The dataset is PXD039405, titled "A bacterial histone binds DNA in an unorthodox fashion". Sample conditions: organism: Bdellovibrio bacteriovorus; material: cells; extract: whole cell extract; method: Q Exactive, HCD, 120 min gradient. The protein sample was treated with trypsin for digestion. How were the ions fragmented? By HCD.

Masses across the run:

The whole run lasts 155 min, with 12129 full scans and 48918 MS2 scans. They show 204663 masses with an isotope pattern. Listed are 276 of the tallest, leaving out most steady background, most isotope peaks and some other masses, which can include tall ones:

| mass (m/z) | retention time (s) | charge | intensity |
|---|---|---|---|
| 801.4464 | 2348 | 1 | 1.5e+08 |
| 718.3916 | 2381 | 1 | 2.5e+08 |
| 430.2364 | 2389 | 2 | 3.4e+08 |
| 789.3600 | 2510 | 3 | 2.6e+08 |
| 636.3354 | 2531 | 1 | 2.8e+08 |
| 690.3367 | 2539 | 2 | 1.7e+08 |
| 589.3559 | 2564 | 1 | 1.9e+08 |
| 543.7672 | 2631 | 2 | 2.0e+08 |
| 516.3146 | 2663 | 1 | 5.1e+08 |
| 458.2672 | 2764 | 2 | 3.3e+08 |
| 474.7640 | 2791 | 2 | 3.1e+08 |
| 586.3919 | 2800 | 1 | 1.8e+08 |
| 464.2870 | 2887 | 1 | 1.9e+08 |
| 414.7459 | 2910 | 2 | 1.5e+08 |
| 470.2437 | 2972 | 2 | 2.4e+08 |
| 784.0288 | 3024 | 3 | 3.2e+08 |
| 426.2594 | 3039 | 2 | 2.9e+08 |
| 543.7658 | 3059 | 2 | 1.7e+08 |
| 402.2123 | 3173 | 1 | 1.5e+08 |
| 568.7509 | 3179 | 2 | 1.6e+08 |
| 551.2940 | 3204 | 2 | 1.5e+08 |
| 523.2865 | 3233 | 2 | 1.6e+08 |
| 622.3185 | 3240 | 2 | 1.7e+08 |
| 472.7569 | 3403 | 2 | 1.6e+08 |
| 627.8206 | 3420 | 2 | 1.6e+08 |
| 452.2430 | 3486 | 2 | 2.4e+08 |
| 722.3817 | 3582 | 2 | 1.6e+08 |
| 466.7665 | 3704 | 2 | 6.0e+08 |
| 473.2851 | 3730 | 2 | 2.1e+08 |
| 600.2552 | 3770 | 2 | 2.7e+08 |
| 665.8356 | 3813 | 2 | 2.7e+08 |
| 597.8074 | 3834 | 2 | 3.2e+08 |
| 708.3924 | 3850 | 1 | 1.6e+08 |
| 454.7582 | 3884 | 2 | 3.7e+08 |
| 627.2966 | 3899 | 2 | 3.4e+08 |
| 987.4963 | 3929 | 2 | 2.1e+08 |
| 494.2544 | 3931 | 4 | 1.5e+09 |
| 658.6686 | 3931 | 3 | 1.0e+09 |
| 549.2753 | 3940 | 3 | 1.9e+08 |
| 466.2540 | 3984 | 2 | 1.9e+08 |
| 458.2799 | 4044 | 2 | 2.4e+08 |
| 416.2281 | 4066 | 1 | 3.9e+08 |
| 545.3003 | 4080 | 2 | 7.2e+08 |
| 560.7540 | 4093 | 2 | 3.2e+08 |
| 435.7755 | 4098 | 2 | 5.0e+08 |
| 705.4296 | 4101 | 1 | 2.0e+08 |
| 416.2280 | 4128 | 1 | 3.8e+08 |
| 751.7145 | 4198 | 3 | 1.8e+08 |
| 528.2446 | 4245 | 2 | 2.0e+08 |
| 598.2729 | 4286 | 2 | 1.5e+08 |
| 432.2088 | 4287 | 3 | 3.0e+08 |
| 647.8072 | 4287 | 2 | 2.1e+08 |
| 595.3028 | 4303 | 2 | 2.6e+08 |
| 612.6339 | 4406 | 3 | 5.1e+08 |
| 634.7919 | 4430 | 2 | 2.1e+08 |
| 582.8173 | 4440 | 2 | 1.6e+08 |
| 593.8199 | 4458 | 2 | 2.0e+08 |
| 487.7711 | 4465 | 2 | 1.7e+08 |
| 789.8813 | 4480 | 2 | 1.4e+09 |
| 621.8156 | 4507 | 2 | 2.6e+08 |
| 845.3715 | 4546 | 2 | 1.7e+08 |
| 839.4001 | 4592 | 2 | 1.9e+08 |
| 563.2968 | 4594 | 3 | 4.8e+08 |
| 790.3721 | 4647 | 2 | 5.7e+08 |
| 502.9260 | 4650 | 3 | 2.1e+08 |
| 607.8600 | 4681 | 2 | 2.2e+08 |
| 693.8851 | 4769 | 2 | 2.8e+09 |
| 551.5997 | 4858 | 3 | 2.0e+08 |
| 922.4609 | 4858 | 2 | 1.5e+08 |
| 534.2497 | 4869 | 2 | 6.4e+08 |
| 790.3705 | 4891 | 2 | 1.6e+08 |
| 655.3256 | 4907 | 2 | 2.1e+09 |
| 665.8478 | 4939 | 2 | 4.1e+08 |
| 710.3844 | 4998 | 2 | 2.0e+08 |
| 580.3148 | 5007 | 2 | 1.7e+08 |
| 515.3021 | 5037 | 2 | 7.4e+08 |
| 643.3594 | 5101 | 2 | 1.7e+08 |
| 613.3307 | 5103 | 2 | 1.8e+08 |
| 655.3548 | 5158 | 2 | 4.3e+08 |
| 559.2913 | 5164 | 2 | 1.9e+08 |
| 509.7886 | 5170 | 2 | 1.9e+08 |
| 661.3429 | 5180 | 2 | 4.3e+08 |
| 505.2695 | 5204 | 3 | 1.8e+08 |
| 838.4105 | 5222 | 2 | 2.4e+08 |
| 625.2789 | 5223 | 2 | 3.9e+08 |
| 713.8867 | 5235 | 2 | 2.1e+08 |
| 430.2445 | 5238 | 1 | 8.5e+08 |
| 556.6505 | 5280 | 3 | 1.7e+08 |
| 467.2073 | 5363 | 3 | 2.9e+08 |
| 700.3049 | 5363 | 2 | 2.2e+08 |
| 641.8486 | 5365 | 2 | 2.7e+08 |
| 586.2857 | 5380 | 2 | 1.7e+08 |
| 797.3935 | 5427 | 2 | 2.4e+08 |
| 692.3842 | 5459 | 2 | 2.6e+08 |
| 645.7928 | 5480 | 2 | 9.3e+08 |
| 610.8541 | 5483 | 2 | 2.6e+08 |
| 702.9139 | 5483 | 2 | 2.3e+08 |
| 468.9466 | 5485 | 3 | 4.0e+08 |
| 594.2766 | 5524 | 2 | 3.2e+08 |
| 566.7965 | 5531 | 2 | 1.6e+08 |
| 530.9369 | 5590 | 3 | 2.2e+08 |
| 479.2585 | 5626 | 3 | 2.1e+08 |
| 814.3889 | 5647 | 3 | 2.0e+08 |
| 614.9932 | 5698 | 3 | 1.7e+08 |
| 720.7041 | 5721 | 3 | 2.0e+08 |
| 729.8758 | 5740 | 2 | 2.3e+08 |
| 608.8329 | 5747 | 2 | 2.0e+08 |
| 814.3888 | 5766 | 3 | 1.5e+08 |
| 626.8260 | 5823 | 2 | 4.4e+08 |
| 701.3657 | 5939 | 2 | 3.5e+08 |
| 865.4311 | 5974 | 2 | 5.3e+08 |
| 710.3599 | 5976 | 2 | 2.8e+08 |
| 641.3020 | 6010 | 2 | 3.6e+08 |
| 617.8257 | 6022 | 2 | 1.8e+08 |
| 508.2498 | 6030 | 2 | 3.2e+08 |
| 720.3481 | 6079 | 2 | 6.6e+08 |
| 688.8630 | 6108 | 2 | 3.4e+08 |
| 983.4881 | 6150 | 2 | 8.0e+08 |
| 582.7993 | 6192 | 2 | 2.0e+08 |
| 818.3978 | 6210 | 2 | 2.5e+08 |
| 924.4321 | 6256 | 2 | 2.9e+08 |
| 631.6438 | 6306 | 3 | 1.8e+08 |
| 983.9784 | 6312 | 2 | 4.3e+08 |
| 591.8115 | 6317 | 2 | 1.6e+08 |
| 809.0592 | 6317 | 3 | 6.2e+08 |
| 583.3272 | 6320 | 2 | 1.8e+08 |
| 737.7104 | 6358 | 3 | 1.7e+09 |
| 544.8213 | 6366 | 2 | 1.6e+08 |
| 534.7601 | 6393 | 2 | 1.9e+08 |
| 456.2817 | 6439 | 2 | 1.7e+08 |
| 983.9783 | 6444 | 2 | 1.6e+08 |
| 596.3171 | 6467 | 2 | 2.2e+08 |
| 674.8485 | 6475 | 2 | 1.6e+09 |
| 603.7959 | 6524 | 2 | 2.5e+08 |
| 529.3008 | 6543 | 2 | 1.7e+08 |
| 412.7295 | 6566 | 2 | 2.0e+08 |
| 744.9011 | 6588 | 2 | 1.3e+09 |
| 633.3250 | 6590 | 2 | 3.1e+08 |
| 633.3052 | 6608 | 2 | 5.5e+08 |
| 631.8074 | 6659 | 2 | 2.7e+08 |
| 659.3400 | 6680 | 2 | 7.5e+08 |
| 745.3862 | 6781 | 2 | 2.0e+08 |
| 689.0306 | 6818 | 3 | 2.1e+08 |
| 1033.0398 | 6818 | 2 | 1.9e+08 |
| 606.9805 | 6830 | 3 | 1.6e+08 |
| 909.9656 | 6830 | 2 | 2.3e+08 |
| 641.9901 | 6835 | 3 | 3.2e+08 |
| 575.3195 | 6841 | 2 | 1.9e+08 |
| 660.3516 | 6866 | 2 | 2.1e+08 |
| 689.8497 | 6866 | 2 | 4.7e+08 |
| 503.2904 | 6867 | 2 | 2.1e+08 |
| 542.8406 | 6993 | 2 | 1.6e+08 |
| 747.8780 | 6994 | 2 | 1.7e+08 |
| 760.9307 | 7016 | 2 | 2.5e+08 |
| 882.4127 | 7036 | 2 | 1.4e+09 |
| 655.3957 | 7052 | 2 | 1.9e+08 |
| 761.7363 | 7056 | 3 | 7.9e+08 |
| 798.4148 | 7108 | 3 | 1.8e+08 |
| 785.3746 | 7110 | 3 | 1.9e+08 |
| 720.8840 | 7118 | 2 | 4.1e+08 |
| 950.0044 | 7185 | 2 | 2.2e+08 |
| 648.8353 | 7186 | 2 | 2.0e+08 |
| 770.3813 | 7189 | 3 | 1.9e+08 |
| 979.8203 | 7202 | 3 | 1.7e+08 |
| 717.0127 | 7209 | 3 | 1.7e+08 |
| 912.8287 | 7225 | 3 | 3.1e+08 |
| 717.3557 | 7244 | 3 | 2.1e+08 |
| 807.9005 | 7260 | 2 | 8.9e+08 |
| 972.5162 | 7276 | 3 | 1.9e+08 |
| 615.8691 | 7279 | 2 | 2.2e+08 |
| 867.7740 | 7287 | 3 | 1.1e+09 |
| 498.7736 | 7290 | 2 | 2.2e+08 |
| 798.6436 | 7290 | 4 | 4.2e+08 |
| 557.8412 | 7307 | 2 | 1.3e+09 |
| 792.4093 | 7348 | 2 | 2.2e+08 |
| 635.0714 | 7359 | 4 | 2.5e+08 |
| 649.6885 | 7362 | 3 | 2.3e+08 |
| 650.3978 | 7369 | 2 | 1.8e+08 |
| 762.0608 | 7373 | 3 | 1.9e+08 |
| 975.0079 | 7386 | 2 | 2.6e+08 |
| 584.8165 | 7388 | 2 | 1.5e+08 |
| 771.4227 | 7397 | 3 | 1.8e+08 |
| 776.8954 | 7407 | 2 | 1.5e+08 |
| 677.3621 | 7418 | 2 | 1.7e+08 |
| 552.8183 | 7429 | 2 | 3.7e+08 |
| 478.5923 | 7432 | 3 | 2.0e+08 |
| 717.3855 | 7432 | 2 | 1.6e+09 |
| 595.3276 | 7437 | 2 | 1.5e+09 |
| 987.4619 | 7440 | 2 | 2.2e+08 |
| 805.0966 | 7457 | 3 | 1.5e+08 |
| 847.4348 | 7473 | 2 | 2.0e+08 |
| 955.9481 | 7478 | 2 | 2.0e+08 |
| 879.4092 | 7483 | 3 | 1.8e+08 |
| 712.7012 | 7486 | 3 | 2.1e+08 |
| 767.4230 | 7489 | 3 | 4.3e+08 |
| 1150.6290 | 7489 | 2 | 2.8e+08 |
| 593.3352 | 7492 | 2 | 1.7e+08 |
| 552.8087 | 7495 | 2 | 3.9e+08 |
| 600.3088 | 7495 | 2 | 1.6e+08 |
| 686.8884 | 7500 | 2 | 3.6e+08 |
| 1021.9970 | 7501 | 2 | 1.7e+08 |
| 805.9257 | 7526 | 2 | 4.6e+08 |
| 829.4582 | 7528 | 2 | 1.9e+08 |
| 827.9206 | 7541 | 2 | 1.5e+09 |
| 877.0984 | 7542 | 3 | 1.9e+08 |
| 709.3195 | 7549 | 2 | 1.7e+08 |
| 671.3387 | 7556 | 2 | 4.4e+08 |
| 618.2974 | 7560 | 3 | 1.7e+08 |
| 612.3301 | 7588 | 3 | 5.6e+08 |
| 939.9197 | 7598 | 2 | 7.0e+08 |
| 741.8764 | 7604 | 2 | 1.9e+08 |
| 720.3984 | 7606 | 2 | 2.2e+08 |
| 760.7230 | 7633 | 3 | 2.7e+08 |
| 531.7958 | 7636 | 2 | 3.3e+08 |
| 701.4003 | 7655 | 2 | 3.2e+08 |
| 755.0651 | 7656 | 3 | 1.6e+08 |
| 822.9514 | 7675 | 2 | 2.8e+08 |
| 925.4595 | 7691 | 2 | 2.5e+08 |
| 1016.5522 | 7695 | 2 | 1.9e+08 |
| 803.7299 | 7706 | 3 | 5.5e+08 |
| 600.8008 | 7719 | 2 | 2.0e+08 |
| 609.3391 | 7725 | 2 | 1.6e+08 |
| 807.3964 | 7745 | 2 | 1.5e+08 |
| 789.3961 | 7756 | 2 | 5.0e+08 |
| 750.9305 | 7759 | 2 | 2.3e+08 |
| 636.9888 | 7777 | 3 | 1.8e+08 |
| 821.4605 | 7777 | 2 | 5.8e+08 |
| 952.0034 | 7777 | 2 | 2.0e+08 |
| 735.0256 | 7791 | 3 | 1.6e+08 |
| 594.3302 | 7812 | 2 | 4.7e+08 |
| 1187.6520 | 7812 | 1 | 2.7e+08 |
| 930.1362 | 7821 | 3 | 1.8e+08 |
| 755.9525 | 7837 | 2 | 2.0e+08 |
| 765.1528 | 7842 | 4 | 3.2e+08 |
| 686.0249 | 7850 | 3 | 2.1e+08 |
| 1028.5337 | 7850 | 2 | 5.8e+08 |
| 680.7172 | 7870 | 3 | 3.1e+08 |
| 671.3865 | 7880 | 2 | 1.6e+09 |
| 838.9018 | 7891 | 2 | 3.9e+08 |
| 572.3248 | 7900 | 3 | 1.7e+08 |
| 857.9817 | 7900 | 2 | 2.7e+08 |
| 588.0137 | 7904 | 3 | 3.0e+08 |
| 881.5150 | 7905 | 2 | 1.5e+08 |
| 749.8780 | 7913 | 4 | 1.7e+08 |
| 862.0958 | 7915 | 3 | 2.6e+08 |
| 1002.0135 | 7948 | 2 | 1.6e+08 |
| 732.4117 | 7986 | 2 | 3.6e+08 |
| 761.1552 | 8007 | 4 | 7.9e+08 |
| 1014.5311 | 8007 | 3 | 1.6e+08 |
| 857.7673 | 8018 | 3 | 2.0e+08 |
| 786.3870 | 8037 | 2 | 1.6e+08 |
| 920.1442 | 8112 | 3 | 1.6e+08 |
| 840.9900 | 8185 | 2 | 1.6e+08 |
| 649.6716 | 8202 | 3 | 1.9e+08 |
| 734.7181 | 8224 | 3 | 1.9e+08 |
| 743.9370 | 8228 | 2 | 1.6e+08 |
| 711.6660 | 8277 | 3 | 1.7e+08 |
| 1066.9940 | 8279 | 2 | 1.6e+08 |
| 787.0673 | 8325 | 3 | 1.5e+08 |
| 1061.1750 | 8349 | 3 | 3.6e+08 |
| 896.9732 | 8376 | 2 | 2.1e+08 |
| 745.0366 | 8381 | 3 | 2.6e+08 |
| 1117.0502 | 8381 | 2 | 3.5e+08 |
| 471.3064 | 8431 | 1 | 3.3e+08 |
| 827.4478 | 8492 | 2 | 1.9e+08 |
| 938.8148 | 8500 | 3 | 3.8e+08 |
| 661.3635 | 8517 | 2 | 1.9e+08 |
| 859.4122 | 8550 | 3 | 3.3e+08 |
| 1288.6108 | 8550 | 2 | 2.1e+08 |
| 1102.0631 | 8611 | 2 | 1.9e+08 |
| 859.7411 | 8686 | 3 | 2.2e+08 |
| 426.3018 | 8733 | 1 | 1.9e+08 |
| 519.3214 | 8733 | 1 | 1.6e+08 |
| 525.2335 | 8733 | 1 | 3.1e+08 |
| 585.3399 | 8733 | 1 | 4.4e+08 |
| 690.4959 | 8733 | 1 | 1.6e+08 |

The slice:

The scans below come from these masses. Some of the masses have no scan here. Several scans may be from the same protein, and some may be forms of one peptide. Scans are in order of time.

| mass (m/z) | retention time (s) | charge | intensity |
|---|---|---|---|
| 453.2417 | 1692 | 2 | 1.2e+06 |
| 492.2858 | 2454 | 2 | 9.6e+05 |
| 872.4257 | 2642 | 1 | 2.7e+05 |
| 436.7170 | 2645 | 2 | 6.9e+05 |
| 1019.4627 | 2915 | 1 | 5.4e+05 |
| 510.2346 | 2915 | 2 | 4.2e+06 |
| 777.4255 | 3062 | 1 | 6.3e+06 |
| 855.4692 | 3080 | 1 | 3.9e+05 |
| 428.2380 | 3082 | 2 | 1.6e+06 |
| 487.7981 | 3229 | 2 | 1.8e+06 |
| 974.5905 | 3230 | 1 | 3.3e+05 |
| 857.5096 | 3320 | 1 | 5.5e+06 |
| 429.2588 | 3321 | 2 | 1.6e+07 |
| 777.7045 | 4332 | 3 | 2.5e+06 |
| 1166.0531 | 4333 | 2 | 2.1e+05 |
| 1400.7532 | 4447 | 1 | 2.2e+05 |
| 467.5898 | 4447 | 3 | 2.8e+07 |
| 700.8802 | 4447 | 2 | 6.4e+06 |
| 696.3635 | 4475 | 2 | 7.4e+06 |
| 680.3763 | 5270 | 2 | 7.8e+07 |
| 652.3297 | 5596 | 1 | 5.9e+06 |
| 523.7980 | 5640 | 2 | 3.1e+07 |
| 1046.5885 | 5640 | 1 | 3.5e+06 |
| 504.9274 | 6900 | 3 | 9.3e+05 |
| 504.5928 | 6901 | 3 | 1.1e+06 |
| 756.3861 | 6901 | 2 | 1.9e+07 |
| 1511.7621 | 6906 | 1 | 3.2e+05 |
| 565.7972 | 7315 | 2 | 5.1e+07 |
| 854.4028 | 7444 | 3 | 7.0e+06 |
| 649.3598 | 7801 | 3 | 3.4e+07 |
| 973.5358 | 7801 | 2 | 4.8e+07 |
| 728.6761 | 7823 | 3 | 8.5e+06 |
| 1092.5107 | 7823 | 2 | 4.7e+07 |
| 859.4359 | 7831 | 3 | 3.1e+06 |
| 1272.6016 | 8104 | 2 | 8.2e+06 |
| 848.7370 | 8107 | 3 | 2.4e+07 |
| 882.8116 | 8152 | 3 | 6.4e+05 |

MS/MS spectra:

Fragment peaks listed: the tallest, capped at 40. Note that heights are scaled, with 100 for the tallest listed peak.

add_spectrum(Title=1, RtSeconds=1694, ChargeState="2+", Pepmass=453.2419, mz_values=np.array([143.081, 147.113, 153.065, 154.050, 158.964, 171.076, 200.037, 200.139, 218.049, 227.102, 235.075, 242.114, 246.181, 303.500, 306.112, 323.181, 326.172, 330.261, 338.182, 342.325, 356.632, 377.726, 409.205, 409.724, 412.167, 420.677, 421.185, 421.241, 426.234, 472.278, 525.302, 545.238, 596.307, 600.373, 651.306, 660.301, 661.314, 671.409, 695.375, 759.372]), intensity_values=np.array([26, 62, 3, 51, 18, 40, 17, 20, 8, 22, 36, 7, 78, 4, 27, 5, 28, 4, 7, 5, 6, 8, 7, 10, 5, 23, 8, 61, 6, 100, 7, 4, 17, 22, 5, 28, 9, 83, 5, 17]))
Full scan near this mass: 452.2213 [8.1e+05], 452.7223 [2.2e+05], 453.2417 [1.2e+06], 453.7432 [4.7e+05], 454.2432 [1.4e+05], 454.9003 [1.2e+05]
Fragment matches:
* 472.278 = y4
* 671.409 = y6
* 246.181 = y2
* 147.113 = y1
* 421.241 = p-CH4SO++
* 171.076 = b2-CH4SO
* 235.075 = b2
* 326.172 = int PEV
* 660.301 = b6
* 306.112 = b3
* 227.102 = int PE
* 600.373 = y5
* 200.139 = int AK
* 759.372 = b7
* 596.307 = b6-CH4SO
* 409.724 = y7++
* 377.726 = y7-CH4SO++
* 242.114 = b3-CH4SO
* 426.234 = int AKPE
* 695.375 = b7-CH4SO
Ranked matches:
#1 SM(ox)AKPEVK	very high

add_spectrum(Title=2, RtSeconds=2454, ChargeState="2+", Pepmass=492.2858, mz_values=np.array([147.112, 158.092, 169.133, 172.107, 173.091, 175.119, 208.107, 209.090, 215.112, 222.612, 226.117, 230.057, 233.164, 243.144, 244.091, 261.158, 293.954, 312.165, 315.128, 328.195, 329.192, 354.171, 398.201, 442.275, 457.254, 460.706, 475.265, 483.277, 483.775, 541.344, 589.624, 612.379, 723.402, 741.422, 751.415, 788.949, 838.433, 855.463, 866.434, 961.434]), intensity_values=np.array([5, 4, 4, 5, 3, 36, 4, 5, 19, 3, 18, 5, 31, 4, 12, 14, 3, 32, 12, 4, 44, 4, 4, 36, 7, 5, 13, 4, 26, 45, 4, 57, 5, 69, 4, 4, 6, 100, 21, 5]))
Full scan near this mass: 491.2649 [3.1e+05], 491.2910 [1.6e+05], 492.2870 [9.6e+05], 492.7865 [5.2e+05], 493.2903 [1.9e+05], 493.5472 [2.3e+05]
Fragment matches:
* 855.463 = y8
* 741.422 = y7
* 612.379 = y6
* 541.344 = y5
* 329.192 = y3
* 442.275 = y4
* 175.119 = y1
* 312.165 = y3-NH3
* 483.775 = p-NH3++
* 215.112 = y2-NH3
* 226.117 = b2-NH3
* 315.128 = int NEA
* 244.091 = int NE
* 838.433 = y8-NH3
* 158.092 = y1-NH3
* 354.171 = b3-H2O
* 483.277 = p-H2O++
* 328.195 = b6++
* 243.144 = b2
Ranked matches:
#1 KNEAVLPGR	very high

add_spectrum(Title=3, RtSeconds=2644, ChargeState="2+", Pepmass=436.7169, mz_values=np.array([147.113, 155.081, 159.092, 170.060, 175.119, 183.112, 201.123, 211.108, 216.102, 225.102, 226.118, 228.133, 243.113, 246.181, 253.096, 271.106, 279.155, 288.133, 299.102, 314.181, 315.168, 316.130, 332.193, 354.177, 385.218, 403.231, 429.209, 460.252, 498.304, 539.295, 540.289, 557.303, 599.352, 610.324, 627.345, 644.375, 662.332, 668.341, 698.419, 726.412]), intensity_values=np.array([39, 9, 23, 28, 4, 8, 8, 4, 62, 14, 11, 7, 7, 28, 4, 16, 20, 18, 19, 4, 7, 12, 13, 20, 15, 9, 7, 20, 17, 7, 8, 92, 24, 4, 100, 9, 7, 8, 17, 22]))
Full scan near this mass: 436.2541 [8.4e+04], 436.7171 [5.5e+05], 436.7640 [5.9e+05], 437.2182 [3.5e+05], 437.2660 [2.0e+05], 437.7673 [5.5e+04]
Fragment matches:
* 557.303 = y6
* 147.113 = y1
* 159.092 = immonium W
* 354.177 = int PGAQ
* 460.252 = y5
* 279.155 = y6++
* 288.133 = a2
* 385.218 = y4-H2O
* 332.193 = y3
* 316.130 = b2
* 226.118 = int PGA
* 403.231 = y4
* 668.341 = y7-H2O
* 315.168 = y3-NH3
* 314.181 = y3-H2O
Ranked matches:
#1 WEPGAQGK	very high

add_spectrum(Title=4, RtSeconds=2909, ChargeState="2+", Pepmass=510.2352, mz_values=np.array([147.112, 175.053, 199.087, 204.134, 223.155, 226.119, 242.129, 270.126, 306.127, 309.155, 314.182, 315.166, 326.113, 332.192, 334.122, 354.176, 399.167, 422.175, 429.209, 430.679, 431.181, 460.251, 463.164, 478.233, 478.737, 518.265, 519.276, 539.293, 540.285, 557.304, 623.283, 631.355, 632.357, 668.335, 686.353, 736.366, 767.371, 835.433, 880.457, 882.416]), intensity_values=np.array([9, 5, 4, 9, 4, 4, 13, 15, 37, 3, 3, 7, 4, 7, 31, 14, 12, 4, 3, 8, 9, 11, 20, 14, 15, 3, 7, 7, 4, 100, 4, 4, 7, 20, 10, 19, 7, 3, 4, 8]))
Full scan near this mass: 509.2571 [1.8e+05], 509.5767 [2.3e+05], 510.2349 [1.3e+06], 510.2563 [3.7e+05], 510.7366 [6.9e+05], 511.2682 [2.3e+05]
Against scan 3, this peptide measures about 147.04 Da heavier. Shared peaks include that scan's y1, y3, y5 and y6. Shifted by that mass: scan 3's b2 to 463.164 (b3 here).
Fragment matches:
* 557.304 = y6
* 306.127 = a2
* 334.122 = b2
* 668.335 = y7-H2O
* 463.164 = b3
* 478.737 = p-CH4SO++ isotope
* 270.126 = b2-CH4SO
* 354.176 = int PGAQ
* 478.233 = p-CH4SO++
* 399.167 = b3-CH4SO
* 460.251 = y5
* 686.353 = y7
* 147.112 = y1
* 204.134 = y2
* 332.192 = y3
* 315.166 = y3-NH3
* 226.119 = int PGA
* 314.182 = y3-H2O
Ranked matches:
#1 M(ox)WEPGAQGK	very high

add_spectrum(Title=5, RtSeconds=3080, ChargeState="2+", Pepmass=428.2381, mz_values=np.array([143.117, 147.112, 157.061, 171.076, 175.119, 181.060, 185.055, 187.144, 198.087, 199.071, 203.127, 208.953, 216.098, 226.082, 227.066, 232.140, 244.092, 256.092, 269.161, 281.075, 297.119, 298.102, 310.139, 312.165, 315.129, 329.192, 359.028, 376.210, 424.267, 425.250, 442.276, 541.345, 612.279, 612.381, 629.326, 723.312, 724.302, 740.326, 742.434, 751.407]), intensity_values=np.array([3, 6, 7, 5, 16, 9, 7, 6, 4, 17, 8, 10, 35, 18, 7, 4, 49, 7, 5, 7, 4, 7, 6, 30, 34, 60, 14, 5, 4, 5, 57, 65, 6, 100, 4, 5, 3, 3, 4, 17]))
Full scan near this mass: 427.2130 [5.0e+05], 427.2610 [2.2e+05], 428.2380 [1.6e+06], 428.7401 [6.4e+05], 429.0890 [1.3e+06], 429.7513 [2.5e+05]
Against scan 2, this peptide measures about 128.10 Da lighter. Recurring here: scan 2's y1, y3, y4, y5 and y6.
Fragment matches:
* 612.381 = y6
* 541.345 = y5
* 329.192 = y3
* 442.276 = y4
* 244.092 = b2
* 216.098 = a2
* 315.129 = b3
* 312.165 = y3-NH3
* 226.082 = b2-H2O
* 175.119 = y1
* 298.102 = b3-NH3
* 227.066 = b2-NH3
* 425.250 = y4-NH3
* 232.140 = y2
* 297.119 = b3-H2O
* 424.267 = y4-H2O
Ranked matches:
#1 NEAVLPGR	very high

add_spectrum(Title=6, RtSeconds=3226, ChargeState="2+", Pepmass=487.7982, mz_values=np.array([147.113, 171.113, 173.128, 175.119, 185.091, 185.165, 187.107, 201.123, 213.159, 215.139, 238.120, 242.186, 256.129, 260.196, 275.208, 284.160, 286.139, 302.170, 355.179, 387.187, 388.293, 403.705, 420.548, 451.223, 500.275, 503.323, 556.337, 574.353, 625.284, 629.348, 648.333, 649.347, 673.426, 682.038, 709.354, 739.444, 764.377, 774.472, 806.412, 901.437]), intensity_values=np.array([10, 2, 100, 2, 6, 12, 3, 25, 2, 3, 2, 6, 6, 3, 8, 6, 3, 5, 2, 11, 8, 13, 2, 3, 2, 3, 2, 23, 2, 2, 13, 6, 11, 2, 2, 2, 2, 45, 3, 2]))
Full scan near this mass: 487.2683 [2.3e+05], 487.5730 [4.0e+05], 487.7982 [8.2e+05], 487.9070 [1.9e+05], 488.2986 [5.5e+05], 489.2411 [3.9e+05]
Fragment matches:
* 173.128 = a2
* 774.472 = y7
* 201.123 = b2
* 574.353 = y5
* 673.426 = y6
* 387.187 = int TVAD
* 147.113 = y1
* 388.293 = y3
* 275.208 = y2
* 242.186 = int LK
* 284.160 = b3-H2O
* 302.170 = b3
* 286.139 = int VAD
* 215.139 = int IT
* 503.323 = y4
* 171.113 = int VA
Ranked matches:
#1 SITVADLKK	very high

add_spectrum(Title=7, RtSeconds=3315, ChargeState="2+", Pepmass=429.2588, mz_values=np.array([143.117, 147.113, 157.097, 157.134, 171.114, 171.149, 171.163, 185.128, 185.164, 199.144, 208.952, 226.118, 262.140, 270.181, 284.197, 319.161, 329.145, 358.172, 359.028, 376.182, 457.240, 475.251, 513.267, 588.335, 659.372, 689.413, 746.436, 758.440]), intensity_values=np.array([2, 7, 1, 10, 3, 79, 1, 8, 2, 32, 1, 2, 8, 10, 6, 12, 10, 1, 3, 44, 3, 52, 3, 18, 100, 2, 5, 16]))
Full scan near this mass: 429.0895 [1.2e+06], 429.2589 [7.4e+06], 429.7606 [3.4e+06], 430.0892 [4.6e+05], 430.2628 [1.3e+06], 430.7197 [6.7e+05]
Fragment matches:
* 659.372 = y7
* 171.149 = a2
* 475.251 = y5
* 376.182 = y4
* 199.144 = b2
* 588.335 = y6
* 758.440 = y8
* 319.161 = y3
* 329.145 = int VGGD
* 270.181 = b3
* 157.134 = int AI-CO
* 262.140 = y2
* 185.128 = int AI
* 147.113 = y1
* 284.197 = int VAI
* 171.114 = int VA
* 457.240 = y5-H2O
* 143.117 = int VA-CO
* 358.172 = y4-H2O
* 157.097 = int VG
Ranked matches:
#1 VVAIVGGDK	very high

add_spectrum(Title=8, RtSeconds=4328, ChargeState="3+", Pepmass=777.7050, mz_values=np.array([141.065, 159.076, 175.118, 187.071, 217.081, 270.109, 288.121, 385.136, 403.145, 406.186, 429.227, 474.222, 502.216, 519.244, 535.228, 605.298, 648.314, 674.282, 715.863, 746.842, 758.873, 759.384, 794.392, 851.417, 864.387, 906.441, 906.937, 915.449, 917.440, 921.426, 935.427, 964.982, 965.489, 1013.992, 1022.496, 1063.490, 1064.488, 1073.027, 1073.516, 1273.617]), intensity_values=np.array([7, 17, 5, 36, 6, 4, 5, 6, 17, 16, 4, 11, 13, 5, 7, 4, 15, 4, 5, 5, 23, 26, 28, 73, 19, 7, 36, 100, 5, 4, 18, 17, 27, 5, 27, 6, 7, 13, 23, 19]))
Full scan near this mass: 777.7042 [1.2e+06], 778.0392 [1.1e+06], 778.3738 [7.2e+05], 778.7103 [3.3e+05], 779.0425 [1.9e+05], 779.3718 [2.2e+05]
Fragment matches:
* 915.449 = y16++
* 851.417 = y15++
* 187.071 = b2
* 906.937 = y16-NH3++
* 794.392 = y14++
* 965.489 = y17++ isotope
* 1022.496 = y18++
* 758.873 = y13++
* 1273.617 = y11
* 864.387 = y7
* 935.427 = y8
* 964.982 = y17++
* 159.076 = a2
* 403.145 = b4
* 406.186 = y3
* 648.314 = y5
* 502.216 = b5
* 1073.027 = y19++
* 474.222 = a5
* 906.441 = y16-H2O++
* 1064.488 = y9 isotope
* 535.228 = y4
* 217.081 = int TD
* 1063.490 = y9
* 385.136 = b4-H2O
* 175.118 = y1
* 288.121 = b3
* 1013.992 = y18-NH3++
* 270.109 = b3-H2O
Ranked matches:
#1 GETDVQNASRPIQASEIEAC(cam)R	very high

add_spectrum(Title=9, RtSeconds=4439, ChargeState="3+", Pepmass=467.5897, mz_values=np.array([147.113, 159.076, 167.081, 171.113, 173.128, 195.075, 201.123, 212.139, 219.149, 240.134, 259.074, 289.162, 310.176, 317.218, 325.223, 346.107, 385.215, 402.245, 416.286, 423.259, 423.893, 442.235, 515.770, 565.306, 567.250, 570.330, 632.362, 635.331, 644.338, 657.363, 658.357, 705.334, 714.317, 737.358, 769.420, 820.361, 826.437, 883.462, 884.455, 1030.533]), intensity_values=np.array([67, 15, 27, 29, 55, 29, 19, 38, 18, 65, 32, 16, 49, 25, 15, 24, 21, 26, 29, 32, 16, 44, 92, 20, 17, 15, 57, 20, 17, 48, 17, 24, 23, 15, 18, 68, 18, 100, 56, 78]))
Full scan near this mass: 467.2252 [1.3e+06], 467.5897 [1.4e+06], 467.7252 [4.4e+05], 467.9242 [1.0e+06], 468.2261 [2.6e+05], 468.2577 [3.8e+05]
Fragment matches:
* 883.462 = y9
* 515.770 = y10++
* 1030.533 = y10
* 147.113 = y1
* 632.362 = y6
* 173.128 = int TV-CO
* 442.235 = y9++
* 416.286 = y4
* 171.113 = b2
* 317.218 = y3
* 385.215 = y7++
* 635.331 = y13-H2O++
* 565.306 = y11++
* 201.123 = int TV
* 826.437 = y8
* 769.420 = y7
* 644.338 = y13++
* 159.076 = int GT
Ranked matches:
#1 LGTVFGGHSEVGLK	very high

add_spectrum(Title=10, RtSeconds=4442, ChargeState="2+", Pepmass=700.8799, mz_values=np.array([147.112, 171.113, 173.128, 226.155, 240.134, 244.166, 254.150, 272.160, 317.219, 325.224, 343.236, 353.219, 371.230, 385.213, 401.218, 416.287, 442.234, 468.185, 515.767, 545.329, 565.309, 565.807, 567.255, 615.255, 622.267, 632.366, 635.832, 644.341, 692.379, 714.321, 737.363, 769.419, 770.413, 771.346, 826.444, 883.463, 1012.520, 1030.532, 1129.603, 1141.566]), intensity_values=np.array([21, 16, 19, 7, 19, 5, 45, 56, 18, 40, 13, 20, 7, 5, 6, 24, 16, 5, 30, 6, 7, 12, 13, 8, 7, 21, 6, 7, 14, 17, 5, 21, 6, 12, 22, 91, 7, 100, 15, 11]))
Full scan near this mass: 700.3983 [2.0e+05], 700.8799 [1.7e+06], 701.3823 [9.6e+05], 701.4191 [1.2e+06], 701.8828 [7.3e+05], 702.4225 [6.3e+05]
Same neutral mass as scan 9, in a different charge state and at about the same time. Shared peaks include that scan's y7++, y8, y9, y9++, y10, y10++, y11++ and y13++.
Fragment matches:
* 1030.532 = y10
* 883.463 = y9
* 272.160 = b3
* 254.150 = b3-H2O
* 515.767 = y10++
* 416.287 = y4
* 826.444 = y8
* 147.112 = y1
* 632.366 = y6
* 769.419 = y7
* 353.219 = b4-H2O
* 317.219 = y3
* 171.113 = b2
* 442.234 = y9++
* 1129.603 = y11
* 343.236 = a4
* 1141.566 = b12
* 371.230 = b4
* 565.309 = y11++
* 1012.520 = y10-H2O
* 644.341 = y13++
* 545.329 = y5
* 635.832 = y13-NH3++
* 244.166 = a3
* 385.213 = y7++
Ranked matches:
#1 LGTVFGGHSEVGLK	very high

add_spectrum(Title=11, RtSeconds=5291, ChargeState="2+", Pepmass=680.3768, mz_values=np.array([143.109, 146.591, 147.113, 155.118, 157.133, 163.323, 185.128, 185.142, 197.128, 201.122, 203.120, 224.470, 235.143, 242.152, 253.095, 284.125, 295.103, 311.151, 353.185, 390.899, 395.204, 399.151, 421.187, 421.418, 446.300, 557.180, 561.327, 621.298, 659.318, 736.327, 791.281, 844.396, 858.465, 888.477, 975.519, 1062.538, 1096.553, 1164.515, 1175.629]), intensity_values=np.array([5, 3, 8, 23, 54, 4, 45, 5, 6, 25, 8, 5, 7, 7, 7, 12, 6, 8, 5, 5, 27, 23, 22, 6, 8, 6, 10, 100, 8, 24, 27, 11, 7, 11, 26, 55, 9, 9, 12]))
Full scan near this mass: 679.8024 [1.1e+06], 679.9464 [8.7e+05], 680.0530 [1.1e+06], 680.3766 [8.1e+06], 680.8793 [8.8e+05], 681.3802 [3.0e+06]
Fragment matches:
* 1062.538 = y11
* 157.133 = a2
* 185.128 = b2
* 975.519 = y10
* 1175.629 = y12
* 888.477 = y9
* 561.327 = y5
* 1096.553 = b12-H2O
* 446.300 = y4
* 147.113 = y1
Ranked matches:
#1 AIISSGGNVDSLVK	very high

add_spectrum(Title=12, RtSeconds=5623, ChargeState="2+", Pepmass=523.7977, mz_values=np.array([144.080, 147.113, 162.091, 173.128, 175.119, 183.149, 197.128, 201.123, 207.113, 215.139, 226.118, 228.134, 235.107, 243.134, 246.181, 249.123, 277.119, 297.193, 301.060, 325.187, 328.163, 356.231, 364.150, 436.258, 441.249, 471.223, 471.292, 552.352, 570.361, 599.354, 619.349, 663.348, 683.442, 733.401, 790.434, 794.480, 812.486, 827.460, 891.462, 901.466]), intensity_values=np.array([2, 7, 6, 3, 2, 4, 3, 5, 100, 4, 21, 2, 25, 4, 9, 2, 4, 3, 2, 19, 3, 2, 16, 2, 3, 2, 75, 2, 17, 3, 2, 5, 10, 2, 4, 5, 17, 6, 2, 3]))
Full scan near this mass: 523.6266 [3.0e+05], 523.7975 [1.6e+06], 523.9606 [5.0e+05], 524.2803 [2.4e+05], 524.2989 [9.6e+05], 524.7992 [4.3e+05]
Fragment matches:
* 207.113 = a2
* 471.292 = y4
* 235.107 = b2
* 226.118 = int PQ
* 325.187 = int VPQ
* 812.486 = y7
* 570.361 = y5
* 364.150 = b3
* 683.442 = y6
* 246.181 = y2
* 147.113 = y1
* 794.480 = y7-H2O
* 215.139 = int EI-CO
* 243.134 = int EI
* 277.119 = int FE
* 197.128 = int VP
* 228.134 = int QV
* 356.231 = y3-H2O
* 249.123 = int FE-CO
Ranked matches:
#1 SFEIVPQVK	very high

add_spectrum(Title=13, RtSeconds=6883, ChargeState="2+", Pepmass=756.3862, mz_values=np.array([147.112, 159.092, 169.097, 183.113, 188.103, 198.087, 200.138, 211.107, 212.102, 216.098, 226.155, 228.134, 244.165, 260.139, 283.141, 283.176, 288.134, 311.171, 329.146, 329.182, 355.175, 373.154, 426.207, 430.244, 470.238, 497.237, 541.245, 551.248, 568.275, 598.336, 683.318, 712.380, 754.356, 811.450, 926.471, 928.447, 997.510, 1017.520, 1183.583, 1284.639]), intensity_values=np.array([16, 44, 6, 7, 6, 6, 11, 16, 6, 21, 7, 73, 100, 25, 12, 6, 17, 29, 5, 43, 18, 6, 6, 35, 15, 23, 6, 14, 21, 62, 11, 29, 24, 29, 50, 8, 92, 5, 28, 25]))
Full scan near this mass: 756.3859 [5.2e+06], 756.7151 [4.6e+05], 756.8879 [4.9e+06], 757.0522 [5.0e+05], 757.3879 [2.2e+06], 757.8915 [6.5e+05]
Fragment matches:
* 244.165 = y2
* 997.510 = y9
* 228.134 = b2
* 598.336 = y5
* 926.471 = y8
* 159.092 = immonium W
* 329.182 = b3
* 430.244 = y3
* 811.450 = y7
* 311.171 = b3-H2O
* 712.380 = y6
* 1183.583 = y10
* 260.139 = int TW-CO
* 1284.639 = y11
* 216.098 = int NT
* 355.175 = int PAW
* 288.134 = int TW
* 147.112 = y1
* 211.107 = b2-NH3
* 283.141 = int NPA
* 683.318 = b6-H2O
* 200.138 = a2
* 226.155 = y2-H2O
* 198.087 = int NT-H2O
* 169.097 = int PA
* 188.103 = int NT-CO
* 212.102 = int NP
* 329.146 = int DVN
Ranked matches:
#1 INTWADVNPAWPK	very high

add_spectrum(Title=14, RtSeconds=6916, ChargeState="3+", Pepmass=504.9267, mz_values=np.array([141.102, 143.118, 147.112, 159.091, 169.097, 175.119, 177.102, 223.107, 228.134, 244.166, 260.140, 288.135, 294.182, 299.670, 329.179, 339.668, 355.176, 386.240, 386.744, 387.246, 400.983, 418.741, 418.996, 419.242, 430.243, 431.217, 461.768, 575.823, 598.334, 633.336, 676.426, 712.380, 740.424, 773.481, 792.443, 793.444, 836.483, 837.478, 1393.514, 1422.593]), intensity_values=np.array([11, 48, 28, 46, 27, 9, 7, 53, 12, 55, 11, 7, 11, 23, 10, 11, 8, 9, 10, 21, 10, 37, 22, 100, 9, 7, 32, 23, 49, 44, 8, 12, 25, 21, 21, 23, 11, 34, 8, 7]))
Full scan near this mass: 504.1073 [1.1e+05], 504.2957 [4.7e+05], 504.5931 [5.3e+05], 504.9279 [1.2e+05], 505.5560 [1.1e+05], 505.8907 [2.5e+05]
Fragment matches:
* 244.166 = y2
* 598.334 = y5
* 159.091 = immonium W
* 147.112 = y1
* 299.670 = y5++
* 228.134 = b2
* 712.380 = y6
* 329.179 = b3
* 430.243 = y3
* 355.176 = int PAW
Ranked matches:
#1 INTWADVNPAWPK picked at isotope +1	very high

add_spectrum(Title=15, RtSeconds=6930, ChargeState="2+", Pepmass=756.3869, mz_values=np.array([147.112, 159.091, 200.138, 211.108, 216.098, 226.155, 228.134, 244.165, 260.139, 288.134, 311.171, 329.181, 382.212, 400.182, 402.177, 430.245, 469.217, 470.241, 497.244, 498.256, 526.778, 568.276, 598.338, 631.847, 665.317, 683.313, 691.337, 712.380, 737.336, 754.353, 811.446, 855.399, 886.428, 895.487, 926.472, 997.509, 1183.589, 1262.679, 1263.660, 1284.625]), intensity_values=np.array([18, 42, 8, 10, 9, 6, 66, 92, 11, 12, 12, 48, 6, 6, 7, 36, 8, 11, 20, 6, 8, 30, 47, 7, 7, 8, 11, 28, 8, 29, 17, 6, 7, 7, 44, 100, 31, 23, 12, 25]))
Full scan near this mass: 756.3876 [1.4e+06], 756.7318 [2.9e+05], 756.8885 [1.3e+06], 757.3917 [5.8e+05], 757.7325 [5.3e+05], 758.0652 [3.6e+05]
Same precursor as scan 13. The peaks in common include scan 13's y3, y5, y6, y7, y8, y9, y10 and y11.
Fragment matches:
* 997.509 = y9
* 244.165 = y2
* 228.134 = b2
* 329.181 = b3
* 598.338 = y5
* 926.472 = y8
* 159.091 = immonium W
* 430.245 = y3
* 1183.589 = y10
* 712.380 = y6
* 1284.625 = y11
* 147.112 = y1
* 811.446 = y7
* 311.171 = b3-H2O
* 288.134 = int TW
* 260.139 = int TW-CO
* 211.108 = b2-NH3
* 216.098 = int NT
* 469.217 = int NPAW
* 200.138 = a2
* 683.313 = b6-H2O
* 402.177 = int NTW
* 226.155 = y2-H2O
* 400.182 = int ADVN
* 382.212 = int VNPA
Ranked matches:
#1 INTWADVNPAWPK	very high

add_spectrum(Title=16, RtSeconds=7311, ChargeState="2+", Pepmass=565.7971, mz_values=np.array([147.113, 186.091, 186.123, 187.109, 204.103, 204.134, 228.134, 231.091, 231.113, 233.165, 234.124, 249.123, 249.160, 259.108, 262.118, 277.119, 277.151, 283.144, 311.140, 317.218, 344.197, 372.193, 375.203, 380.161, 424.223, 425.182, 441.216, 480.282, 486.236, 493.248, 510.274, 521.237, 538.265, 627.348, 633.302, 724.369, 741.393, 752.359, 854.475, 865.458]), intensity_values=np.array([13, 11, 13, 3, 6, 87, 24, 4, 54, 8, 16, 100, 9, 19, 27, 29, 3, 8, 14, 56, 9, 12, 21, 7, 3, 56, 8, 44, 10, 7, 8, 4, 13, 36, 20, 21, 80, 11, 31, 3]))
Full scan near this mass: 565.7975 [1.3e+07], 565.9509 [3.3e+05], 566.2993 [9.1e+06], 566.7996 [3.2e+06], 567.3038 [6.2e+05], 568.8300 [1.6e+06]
Fragment matches:
* 249.123 = a2
* 204.134 = y2
* 741.393 = y6
* 317.218 = y3
* 425.182 = int NFY
* 480.282 = y4
* 627.348 = y5
* 854.475 = y7
* 277.119 = b2
* 262.118 = int NF
* 228.134 = int IN
* 724.369 = y6-NH3
* 375.203 = int FIN
* 633.302 = b5-H2O
* 259.108 = b2-H2O
* 234.124 = int NF-CO
* 311.140 = int FY
* 147.113 = y1
* 538.265 = int INFY
* 186.123 = y2-H2O
* 372.193 = b3-H2O
* 486.236 = b4-H2O
* 283.144 = int FY-CO
* 187.109 = y2-NH3
* 424.223 = int FYI
Ranked matches:
#1 EFINFYIGK	very high

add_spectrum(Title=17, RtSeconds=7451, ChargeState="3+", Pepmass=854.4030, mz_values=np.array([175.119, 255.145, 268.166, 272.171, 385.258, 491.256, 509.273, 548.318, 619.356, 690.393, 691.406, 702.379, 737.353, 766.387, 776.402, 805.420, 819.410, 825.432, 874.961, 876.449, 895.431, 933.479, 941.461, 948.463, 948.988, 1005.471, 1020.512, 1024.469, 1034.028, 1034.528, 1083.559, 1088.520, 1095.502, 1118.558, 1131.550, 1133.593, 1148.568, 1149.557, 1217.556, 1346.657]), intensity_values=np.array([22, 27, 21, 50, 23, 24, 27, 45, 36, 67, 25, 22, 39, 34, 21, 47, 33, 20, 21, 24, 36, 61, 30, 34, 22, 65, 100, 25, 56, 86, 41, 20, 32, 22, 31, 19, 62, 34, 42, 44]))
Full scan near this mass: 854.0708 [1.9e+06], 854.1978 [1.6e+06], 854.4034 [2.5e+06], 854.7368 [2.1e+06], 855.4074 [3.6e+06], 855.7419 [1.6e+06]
Fragment matches:
* 895.431 = y7
* 766.387 = y6
* 1095.502 = y9
* 1024.469 = y8
* 491.256 = y4
* 1118.558 = b11
* 175.119 = y1
Ranked matches:
#1 IDGSSTVFPITEAM(ox)AEEFQTSQR picked at isotope +1	high

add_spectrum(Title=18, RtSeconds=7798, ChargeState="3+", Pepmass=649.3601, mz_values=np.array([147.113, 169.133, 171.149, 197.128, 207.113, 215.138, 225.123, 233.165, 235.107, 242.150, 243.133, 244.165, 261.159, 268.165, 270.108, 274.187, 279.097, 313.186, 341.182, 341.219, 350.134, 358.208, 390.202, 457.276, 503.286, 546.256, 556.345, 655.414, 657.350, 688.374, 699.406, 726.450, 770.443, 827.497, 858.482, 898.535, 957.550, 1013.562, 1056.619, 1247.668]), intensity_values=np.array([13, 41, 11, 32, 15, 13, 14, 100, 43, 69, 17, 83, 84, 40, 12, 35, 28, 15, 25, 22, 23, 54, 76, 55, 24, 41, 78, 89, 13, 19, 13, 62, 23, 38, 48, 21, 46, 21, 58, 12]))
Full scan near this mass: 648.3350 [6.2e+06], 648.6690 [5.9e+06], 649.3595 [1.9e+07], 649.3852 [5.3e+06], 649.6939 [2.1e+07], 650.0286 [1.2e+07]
Fragment matches:
* 233.165 = a2
* 655.414 = y6
* 261.159 = b2
* 244.165 = y2
* 556.345 = y5
* 390.202 = b3
* 726.450 = y7
* 457.276 = y4
* 358.208 = y3
* 235.107 = int AY
* 546.256 = int PVAYD
* 169.133 = int PV-CO
* 268.165 = int PVA
* 827.497 = y8
* 197.128 = int PV
* 279.097 = int YD
* 341.182 = y3-NH3
* 503.286 = b4
* 350.134 = int AYD
* 770.443 = b7
* 1013.562 = y10
* 898.535 = y9
* 243.133 = int LE
* 207.113 = int AY-CO
* 313.186 = int VVN
* 225.123 = int LE-H2O
* 699.406 = b6
* 147.113 = y1
* 215.138 = int LE-CO
* 1247.668 = y12
Ranked matches:
#1 FLELPVAYDATAVVVNPK	very high

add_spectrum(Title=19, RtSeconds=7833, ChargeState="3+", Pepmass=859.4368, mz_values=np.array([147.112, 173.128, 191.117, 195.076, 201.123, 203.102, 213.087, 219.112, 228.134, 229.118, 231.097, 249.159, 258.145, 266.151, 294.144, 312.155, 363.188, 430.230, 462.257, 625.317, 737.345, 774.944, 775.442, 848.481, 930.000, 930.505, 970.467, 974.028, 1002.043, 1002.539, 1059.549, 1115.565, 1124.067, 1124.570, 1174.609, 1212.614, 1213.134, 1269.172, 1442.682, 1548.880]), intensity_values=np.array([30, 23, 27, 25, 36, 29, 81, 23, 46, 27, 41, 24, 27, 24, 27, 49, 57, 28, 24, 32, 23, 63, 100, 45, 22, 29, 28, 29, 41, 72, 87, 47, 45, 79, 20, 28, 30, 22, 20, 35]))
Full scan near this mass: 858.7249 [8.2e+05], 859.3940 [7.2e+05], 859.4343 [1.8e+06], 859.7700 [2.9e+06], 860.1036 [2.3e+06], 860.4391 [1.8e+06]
Fragment matches:
* 775.442 = y13++ isotope
* 1059.549 = y18++
* 213.087 = b2-H2O
* 1124.570 = y19++ isotope
* 1002.539 = y17++ isotope
* 774.944 = y13++
* 363.188 = y3
* 312.155 = b3-H2O
* 1115.565 = y19-NH3++
* 848.481 = y14++
* 1124.067 = y19++
* 1002.043 = y17++
* 231.097 = b2
* 201.123 = int TV
* 1548.880 = y13
* 625.317 = y5
* 147.112 = y1
* 203.102 = a2
* 930.505 = y15++ isotope
* 258.145 = y2-H2O
* 229.118 = int VE
* 462.257 = y4
* 173.128 = int TV-CO
* 930.000 = y15++
Ranked matches:
#1 ETVEN(deam)GSYFPLSRPIFIYVSEK	moderate

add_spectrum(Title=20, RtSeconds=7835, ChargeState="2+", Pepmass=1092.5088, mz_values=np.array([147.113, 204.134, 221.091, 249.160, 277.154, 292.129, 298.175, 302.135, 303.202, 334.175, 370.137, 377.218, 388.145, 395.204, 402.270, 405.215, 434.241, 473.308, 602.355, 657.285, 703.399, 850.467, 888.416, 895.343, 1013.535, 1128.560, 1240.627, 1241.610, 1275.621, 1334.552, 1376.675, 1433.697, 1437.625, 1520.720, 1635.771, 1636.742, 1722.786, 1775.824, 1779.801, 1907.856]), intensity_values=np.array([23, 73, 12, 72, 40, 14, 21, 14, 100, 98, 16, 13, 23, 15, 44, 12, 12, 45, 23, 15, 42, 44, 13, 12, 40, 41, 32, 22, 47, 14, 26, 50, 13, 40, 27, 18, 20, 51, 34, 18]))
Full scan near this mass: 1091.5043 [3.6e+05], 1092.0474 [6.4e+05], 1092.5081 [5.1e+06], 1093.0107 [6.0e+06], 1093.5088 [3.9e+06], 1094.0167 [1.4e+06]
Fragment matches:
* 303.202 = y3
* 334.175 = b3
* 204.134 = y2
* 249.160 = a2
* 1433.697 = y13
* 1275.621 = y11
* 473.308 = y5
* 850.467 = y8
* 402.270 = y4
* 703.399 = y7
* 1128.560 = y10
* 1013.535 = y9
* 1520.720 = y14
* 277.154 = b2
* 1779.801 = y17
* 1635.771 = y15
* 1376.675 = y12
* 147.113 = y1
* 602.355 = y6
* 1722.786 = y16
* 1907.856 = y19
* 302.135 = int TEA
* 292.129 = int YGA
* 1334.552 = b13
* 377.218 = a4
* 405.215 = b4
* 221.091 = int YG
Ranked matches:
#1 LYGAGSDSGTFDYFTEAVVGK	very high

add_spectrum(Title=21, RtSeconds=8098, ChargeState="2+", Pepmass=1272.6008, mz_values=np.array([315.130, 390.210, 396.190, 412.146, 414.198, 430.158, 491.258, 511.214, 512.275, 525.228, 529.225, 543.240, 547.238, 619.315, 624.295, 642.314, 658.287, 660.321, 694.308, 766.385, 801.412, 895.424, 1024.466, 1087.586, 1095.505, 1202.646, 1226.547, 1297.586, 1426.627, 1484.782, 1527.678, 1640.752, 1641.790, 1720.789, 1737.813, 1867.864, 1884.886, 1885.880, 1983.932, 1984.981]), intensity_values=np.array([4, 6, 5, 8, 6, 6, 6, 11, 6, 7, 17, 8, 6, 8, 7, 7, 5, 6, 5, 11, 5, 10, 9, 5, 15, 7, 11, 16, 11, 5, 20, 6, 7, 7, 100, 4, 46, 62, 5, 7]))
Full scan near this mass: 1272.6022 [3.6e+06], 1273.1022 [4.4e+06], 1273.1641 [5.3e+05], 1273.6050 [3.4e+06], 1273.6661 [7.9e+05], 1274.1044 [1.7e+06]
Fragment matches:
* 1737.813 = y15
* 1885.880 = y16 isotope
* 1884.886 = y16
* 1527.678 = y13
* 1297.586 = y11
* 1095.505 = y9
* 1226.547 = y10
* 766.385 = y6
* 1426.627 = y12
* 895.424 = y7
* 1024.466 = y8
* 543.240 = b6-H2O
* 619.315 = y5
* 642.314 = b7-H2O
* 1720.789 = y15-NH3
* 512.275 = int PITEA
* 491.258 = y4
* 390.210 = y3
* 660.321 = b7
* 1640.752 = y14
* 1867.864 = y16-NH3
Ranked matches:
#1 IDGSSTVFPITEAMAEEFQTSQR	very high

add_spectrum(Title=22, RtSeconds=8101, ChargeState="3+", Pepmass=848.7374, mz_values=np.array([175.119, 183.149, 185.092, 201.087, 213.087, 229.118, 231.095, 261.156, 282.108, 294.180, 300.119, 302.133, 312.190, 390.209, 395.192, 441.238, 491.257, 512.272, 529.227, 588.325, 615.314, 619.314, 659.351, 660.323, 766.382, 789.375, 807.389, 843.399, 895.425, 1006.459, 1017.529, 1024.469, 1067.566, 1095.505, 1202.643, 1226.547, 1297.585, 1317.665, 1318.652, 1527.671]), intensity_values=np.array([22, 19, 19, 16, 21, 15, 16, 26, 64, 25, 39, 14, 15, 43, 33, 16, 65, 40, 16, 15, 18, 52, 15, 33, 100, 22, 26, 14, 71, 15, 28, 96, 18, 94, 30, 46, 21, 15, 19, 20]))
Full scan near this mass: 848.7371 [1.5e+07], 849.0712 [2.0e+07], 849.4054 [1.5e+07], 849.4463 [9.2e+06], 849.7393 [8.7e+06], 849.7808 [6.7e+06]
Same neutral mass as scan 21, in a different charge state and at about the same time. Shared peaks include that scan's y5, y6, y7, y8, y9, y10, y11 and y13.
Fragment matches:
* 766.382 = y6
* 1024.469 = y8
* 1095.505 = y9
* 895.425 = y7
* 491.257 = y4
* 619.314 = y5
* 1226.547 = y10
* 390.209 = y3
* 512.272 = int PITEA
* 660.323 = b7
* 1017.529 = b10
* 807.389 = b8
* 294.180 = int PIT-H2O
* 789.375 = b8-H2O
* 175.119 = y1
* 213.087 = int TE-H2O
* 1297.585 = y11
* 1527.671 = y13
* 1318.652 = b13
* 201.087 = int EA
* 231.095 = int TE
* 1006.459 = y8-H2O
* 229.118 = b2
* 312.190 = int PIT
* 302.133 = int TEA
Ranked matches:
#1 IDGSSTVFPITEAMAEEFQTSQR	very high

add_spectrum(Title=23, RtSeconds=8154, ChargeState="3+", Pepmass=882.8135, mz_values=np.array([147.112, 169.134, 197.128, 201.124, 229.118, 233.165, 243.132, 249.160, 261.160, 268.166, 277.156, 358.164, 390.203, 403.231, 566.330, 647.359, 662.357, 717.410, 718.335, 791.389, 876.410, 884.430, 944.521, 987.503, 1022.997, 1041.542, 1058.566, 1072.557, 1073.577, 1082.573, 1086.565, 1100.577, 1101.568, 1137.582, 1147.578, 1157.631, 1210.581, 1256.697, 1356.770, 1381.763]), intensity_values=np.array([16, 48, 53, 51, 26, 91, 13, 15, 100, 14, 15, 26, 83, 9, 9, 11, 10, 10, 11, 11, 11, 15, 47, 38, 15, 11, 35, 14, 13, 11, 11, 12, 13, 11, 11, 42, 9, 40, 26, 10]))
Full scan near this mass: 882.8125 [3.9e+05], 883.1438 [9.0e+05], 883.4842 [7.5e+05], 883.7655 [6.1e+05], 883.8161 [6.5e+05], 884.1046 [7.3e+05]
Fragment matches:
* 261.160 = b2
* 233.165 = a2
* 390.203 = b3
* 197.128 = int PV
* 169.134 = int PV-CO
* 944.521 = y7
* 1157.631 = y9
* 1256.697 = y10
* 1058.566 = y8
* 147.112 = y1
* 268.166 = int PVA
* 243.132 = int LE
* 1101.568 = b10-H2O
* 1041.542 = y8-NH3
Ranked matches:
#1 FLELPVAYDATAVVVNPK(cm)NTWLK	very low

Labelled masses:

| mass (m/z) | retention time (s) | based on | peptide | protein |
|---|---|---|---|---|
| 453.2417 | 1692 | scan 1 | SM(ox)AKPEVK | pstS |
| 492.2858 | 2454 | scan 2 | KNEAVLPGR | pstS |
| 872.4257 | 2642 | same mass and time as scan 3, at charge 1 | WEPGAQGK | pstS |
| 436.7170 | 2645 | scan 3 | WEPGAQGK | pstS |
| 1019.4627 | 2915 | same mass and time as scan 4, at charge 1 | M(ox)WEPGAQGK | pstS |
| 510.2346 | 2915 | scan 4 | M(ox)WEPGAQGK | pstS |
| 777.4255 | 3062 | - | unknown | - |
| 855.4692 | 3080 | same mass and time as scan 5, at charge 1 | NEAVLPGR | pstS |
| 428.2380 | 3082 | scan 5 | NEAVLPGR | pstS |
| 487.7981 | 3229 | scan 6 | SITVADLKK | pstS |
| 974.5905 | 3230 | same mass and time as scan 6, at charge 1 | SITVADLKK | pstS |
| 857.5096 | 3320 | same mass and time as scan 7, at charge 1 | VVAIVGGDK | pstS |
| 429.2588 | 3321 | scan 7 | VVAIVGGDK | pstS |
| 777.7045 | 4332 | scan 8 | GETDVQNASRPIQASEIEAC(cam)R | pstS |
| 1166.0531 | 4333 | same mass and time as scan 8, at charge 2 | GETDVQNASRPIQASEIEAC(cam)R | pstS |
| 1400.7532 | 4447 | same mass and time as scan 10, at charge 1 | LGTVFGGHSEVGLK | pstS |
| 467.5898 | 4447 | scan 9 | LGTVFGGHSEVGLK | pstS |
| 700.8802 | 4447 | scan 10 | LGTVFGGHSEVGLK | pstS |
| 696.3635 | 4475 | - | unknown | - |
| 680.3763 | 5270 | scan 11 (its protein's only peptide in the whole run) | AIISSGGNVDSLVK | tnaB (rests on one peptide) |
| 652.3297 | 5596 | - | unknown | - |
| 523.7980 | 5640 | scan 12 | SFEIVPQVK | pstS |
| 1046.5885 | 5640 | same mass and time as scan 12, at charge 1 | SFEIVPQVK | pstS |
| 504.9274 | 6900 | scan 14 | INTWADVNPAWPK picked at isotope +1 | pstS |
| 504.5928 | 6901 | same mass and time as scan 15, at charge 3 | INTWADVNPAWPK | pstS |
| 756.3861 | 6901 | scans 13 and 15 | INTWADVNPAWPK | pstS |
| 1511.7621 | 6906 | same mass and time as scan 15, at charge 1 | INTWADVNPAWPK | pstS |
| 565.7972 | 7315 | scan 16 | EFINFYIGK | pstS |
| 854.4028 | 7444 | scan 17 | IDGSSTVFPITEAM(ox)AEEFQTSQR picked at isotope +1 | pstS |
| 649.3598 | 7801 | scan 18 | FLELPVAYDATAVVVNPK | pstS |
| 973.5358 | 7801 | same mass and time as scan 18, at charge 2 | FLELPVAYDATAVVVNPK | pstS |
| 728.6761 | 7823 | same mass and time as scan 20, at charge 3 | LYGAGSDSGTFDYFTEAVVGK | pstS |
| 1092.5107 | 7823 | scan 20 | LYGAGSDSGTFDYFTEAVVGK | pstS |
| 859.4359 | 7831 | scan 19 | ETVEN(deam)GSYFPLSRPIFIYVSEK (uncertain) | pstS, if the peptide is right |
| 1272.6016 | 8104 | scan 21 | IDGSSTVFPITEAMAEEFQTSQR | pstS |
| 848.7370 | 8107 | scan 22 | IDGSSTVFPITEAMAEEFQTSQR | pstS |
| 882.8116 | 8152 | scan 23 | FLELPVAYDATAVVVNPK(cm)NTWLK (only a guess) | pstS, if the peptide is right |

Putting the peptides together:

- Scans 1, 2, 3, 4, 5, 6, 7, 8, 9, 10, 12, 13, 14, 15, 16, 17, 18, 20, 21 and 22: 15 peptides of Phosphate-binding protein (pstS, Q6MMH3). These scans cover residues 27-49, 71-91, 97-114, 120-150, 155-175, 220-228, 232-240, 263-288 and 309-322 of its 333 residues. Scans 19 and 23 may belong here too.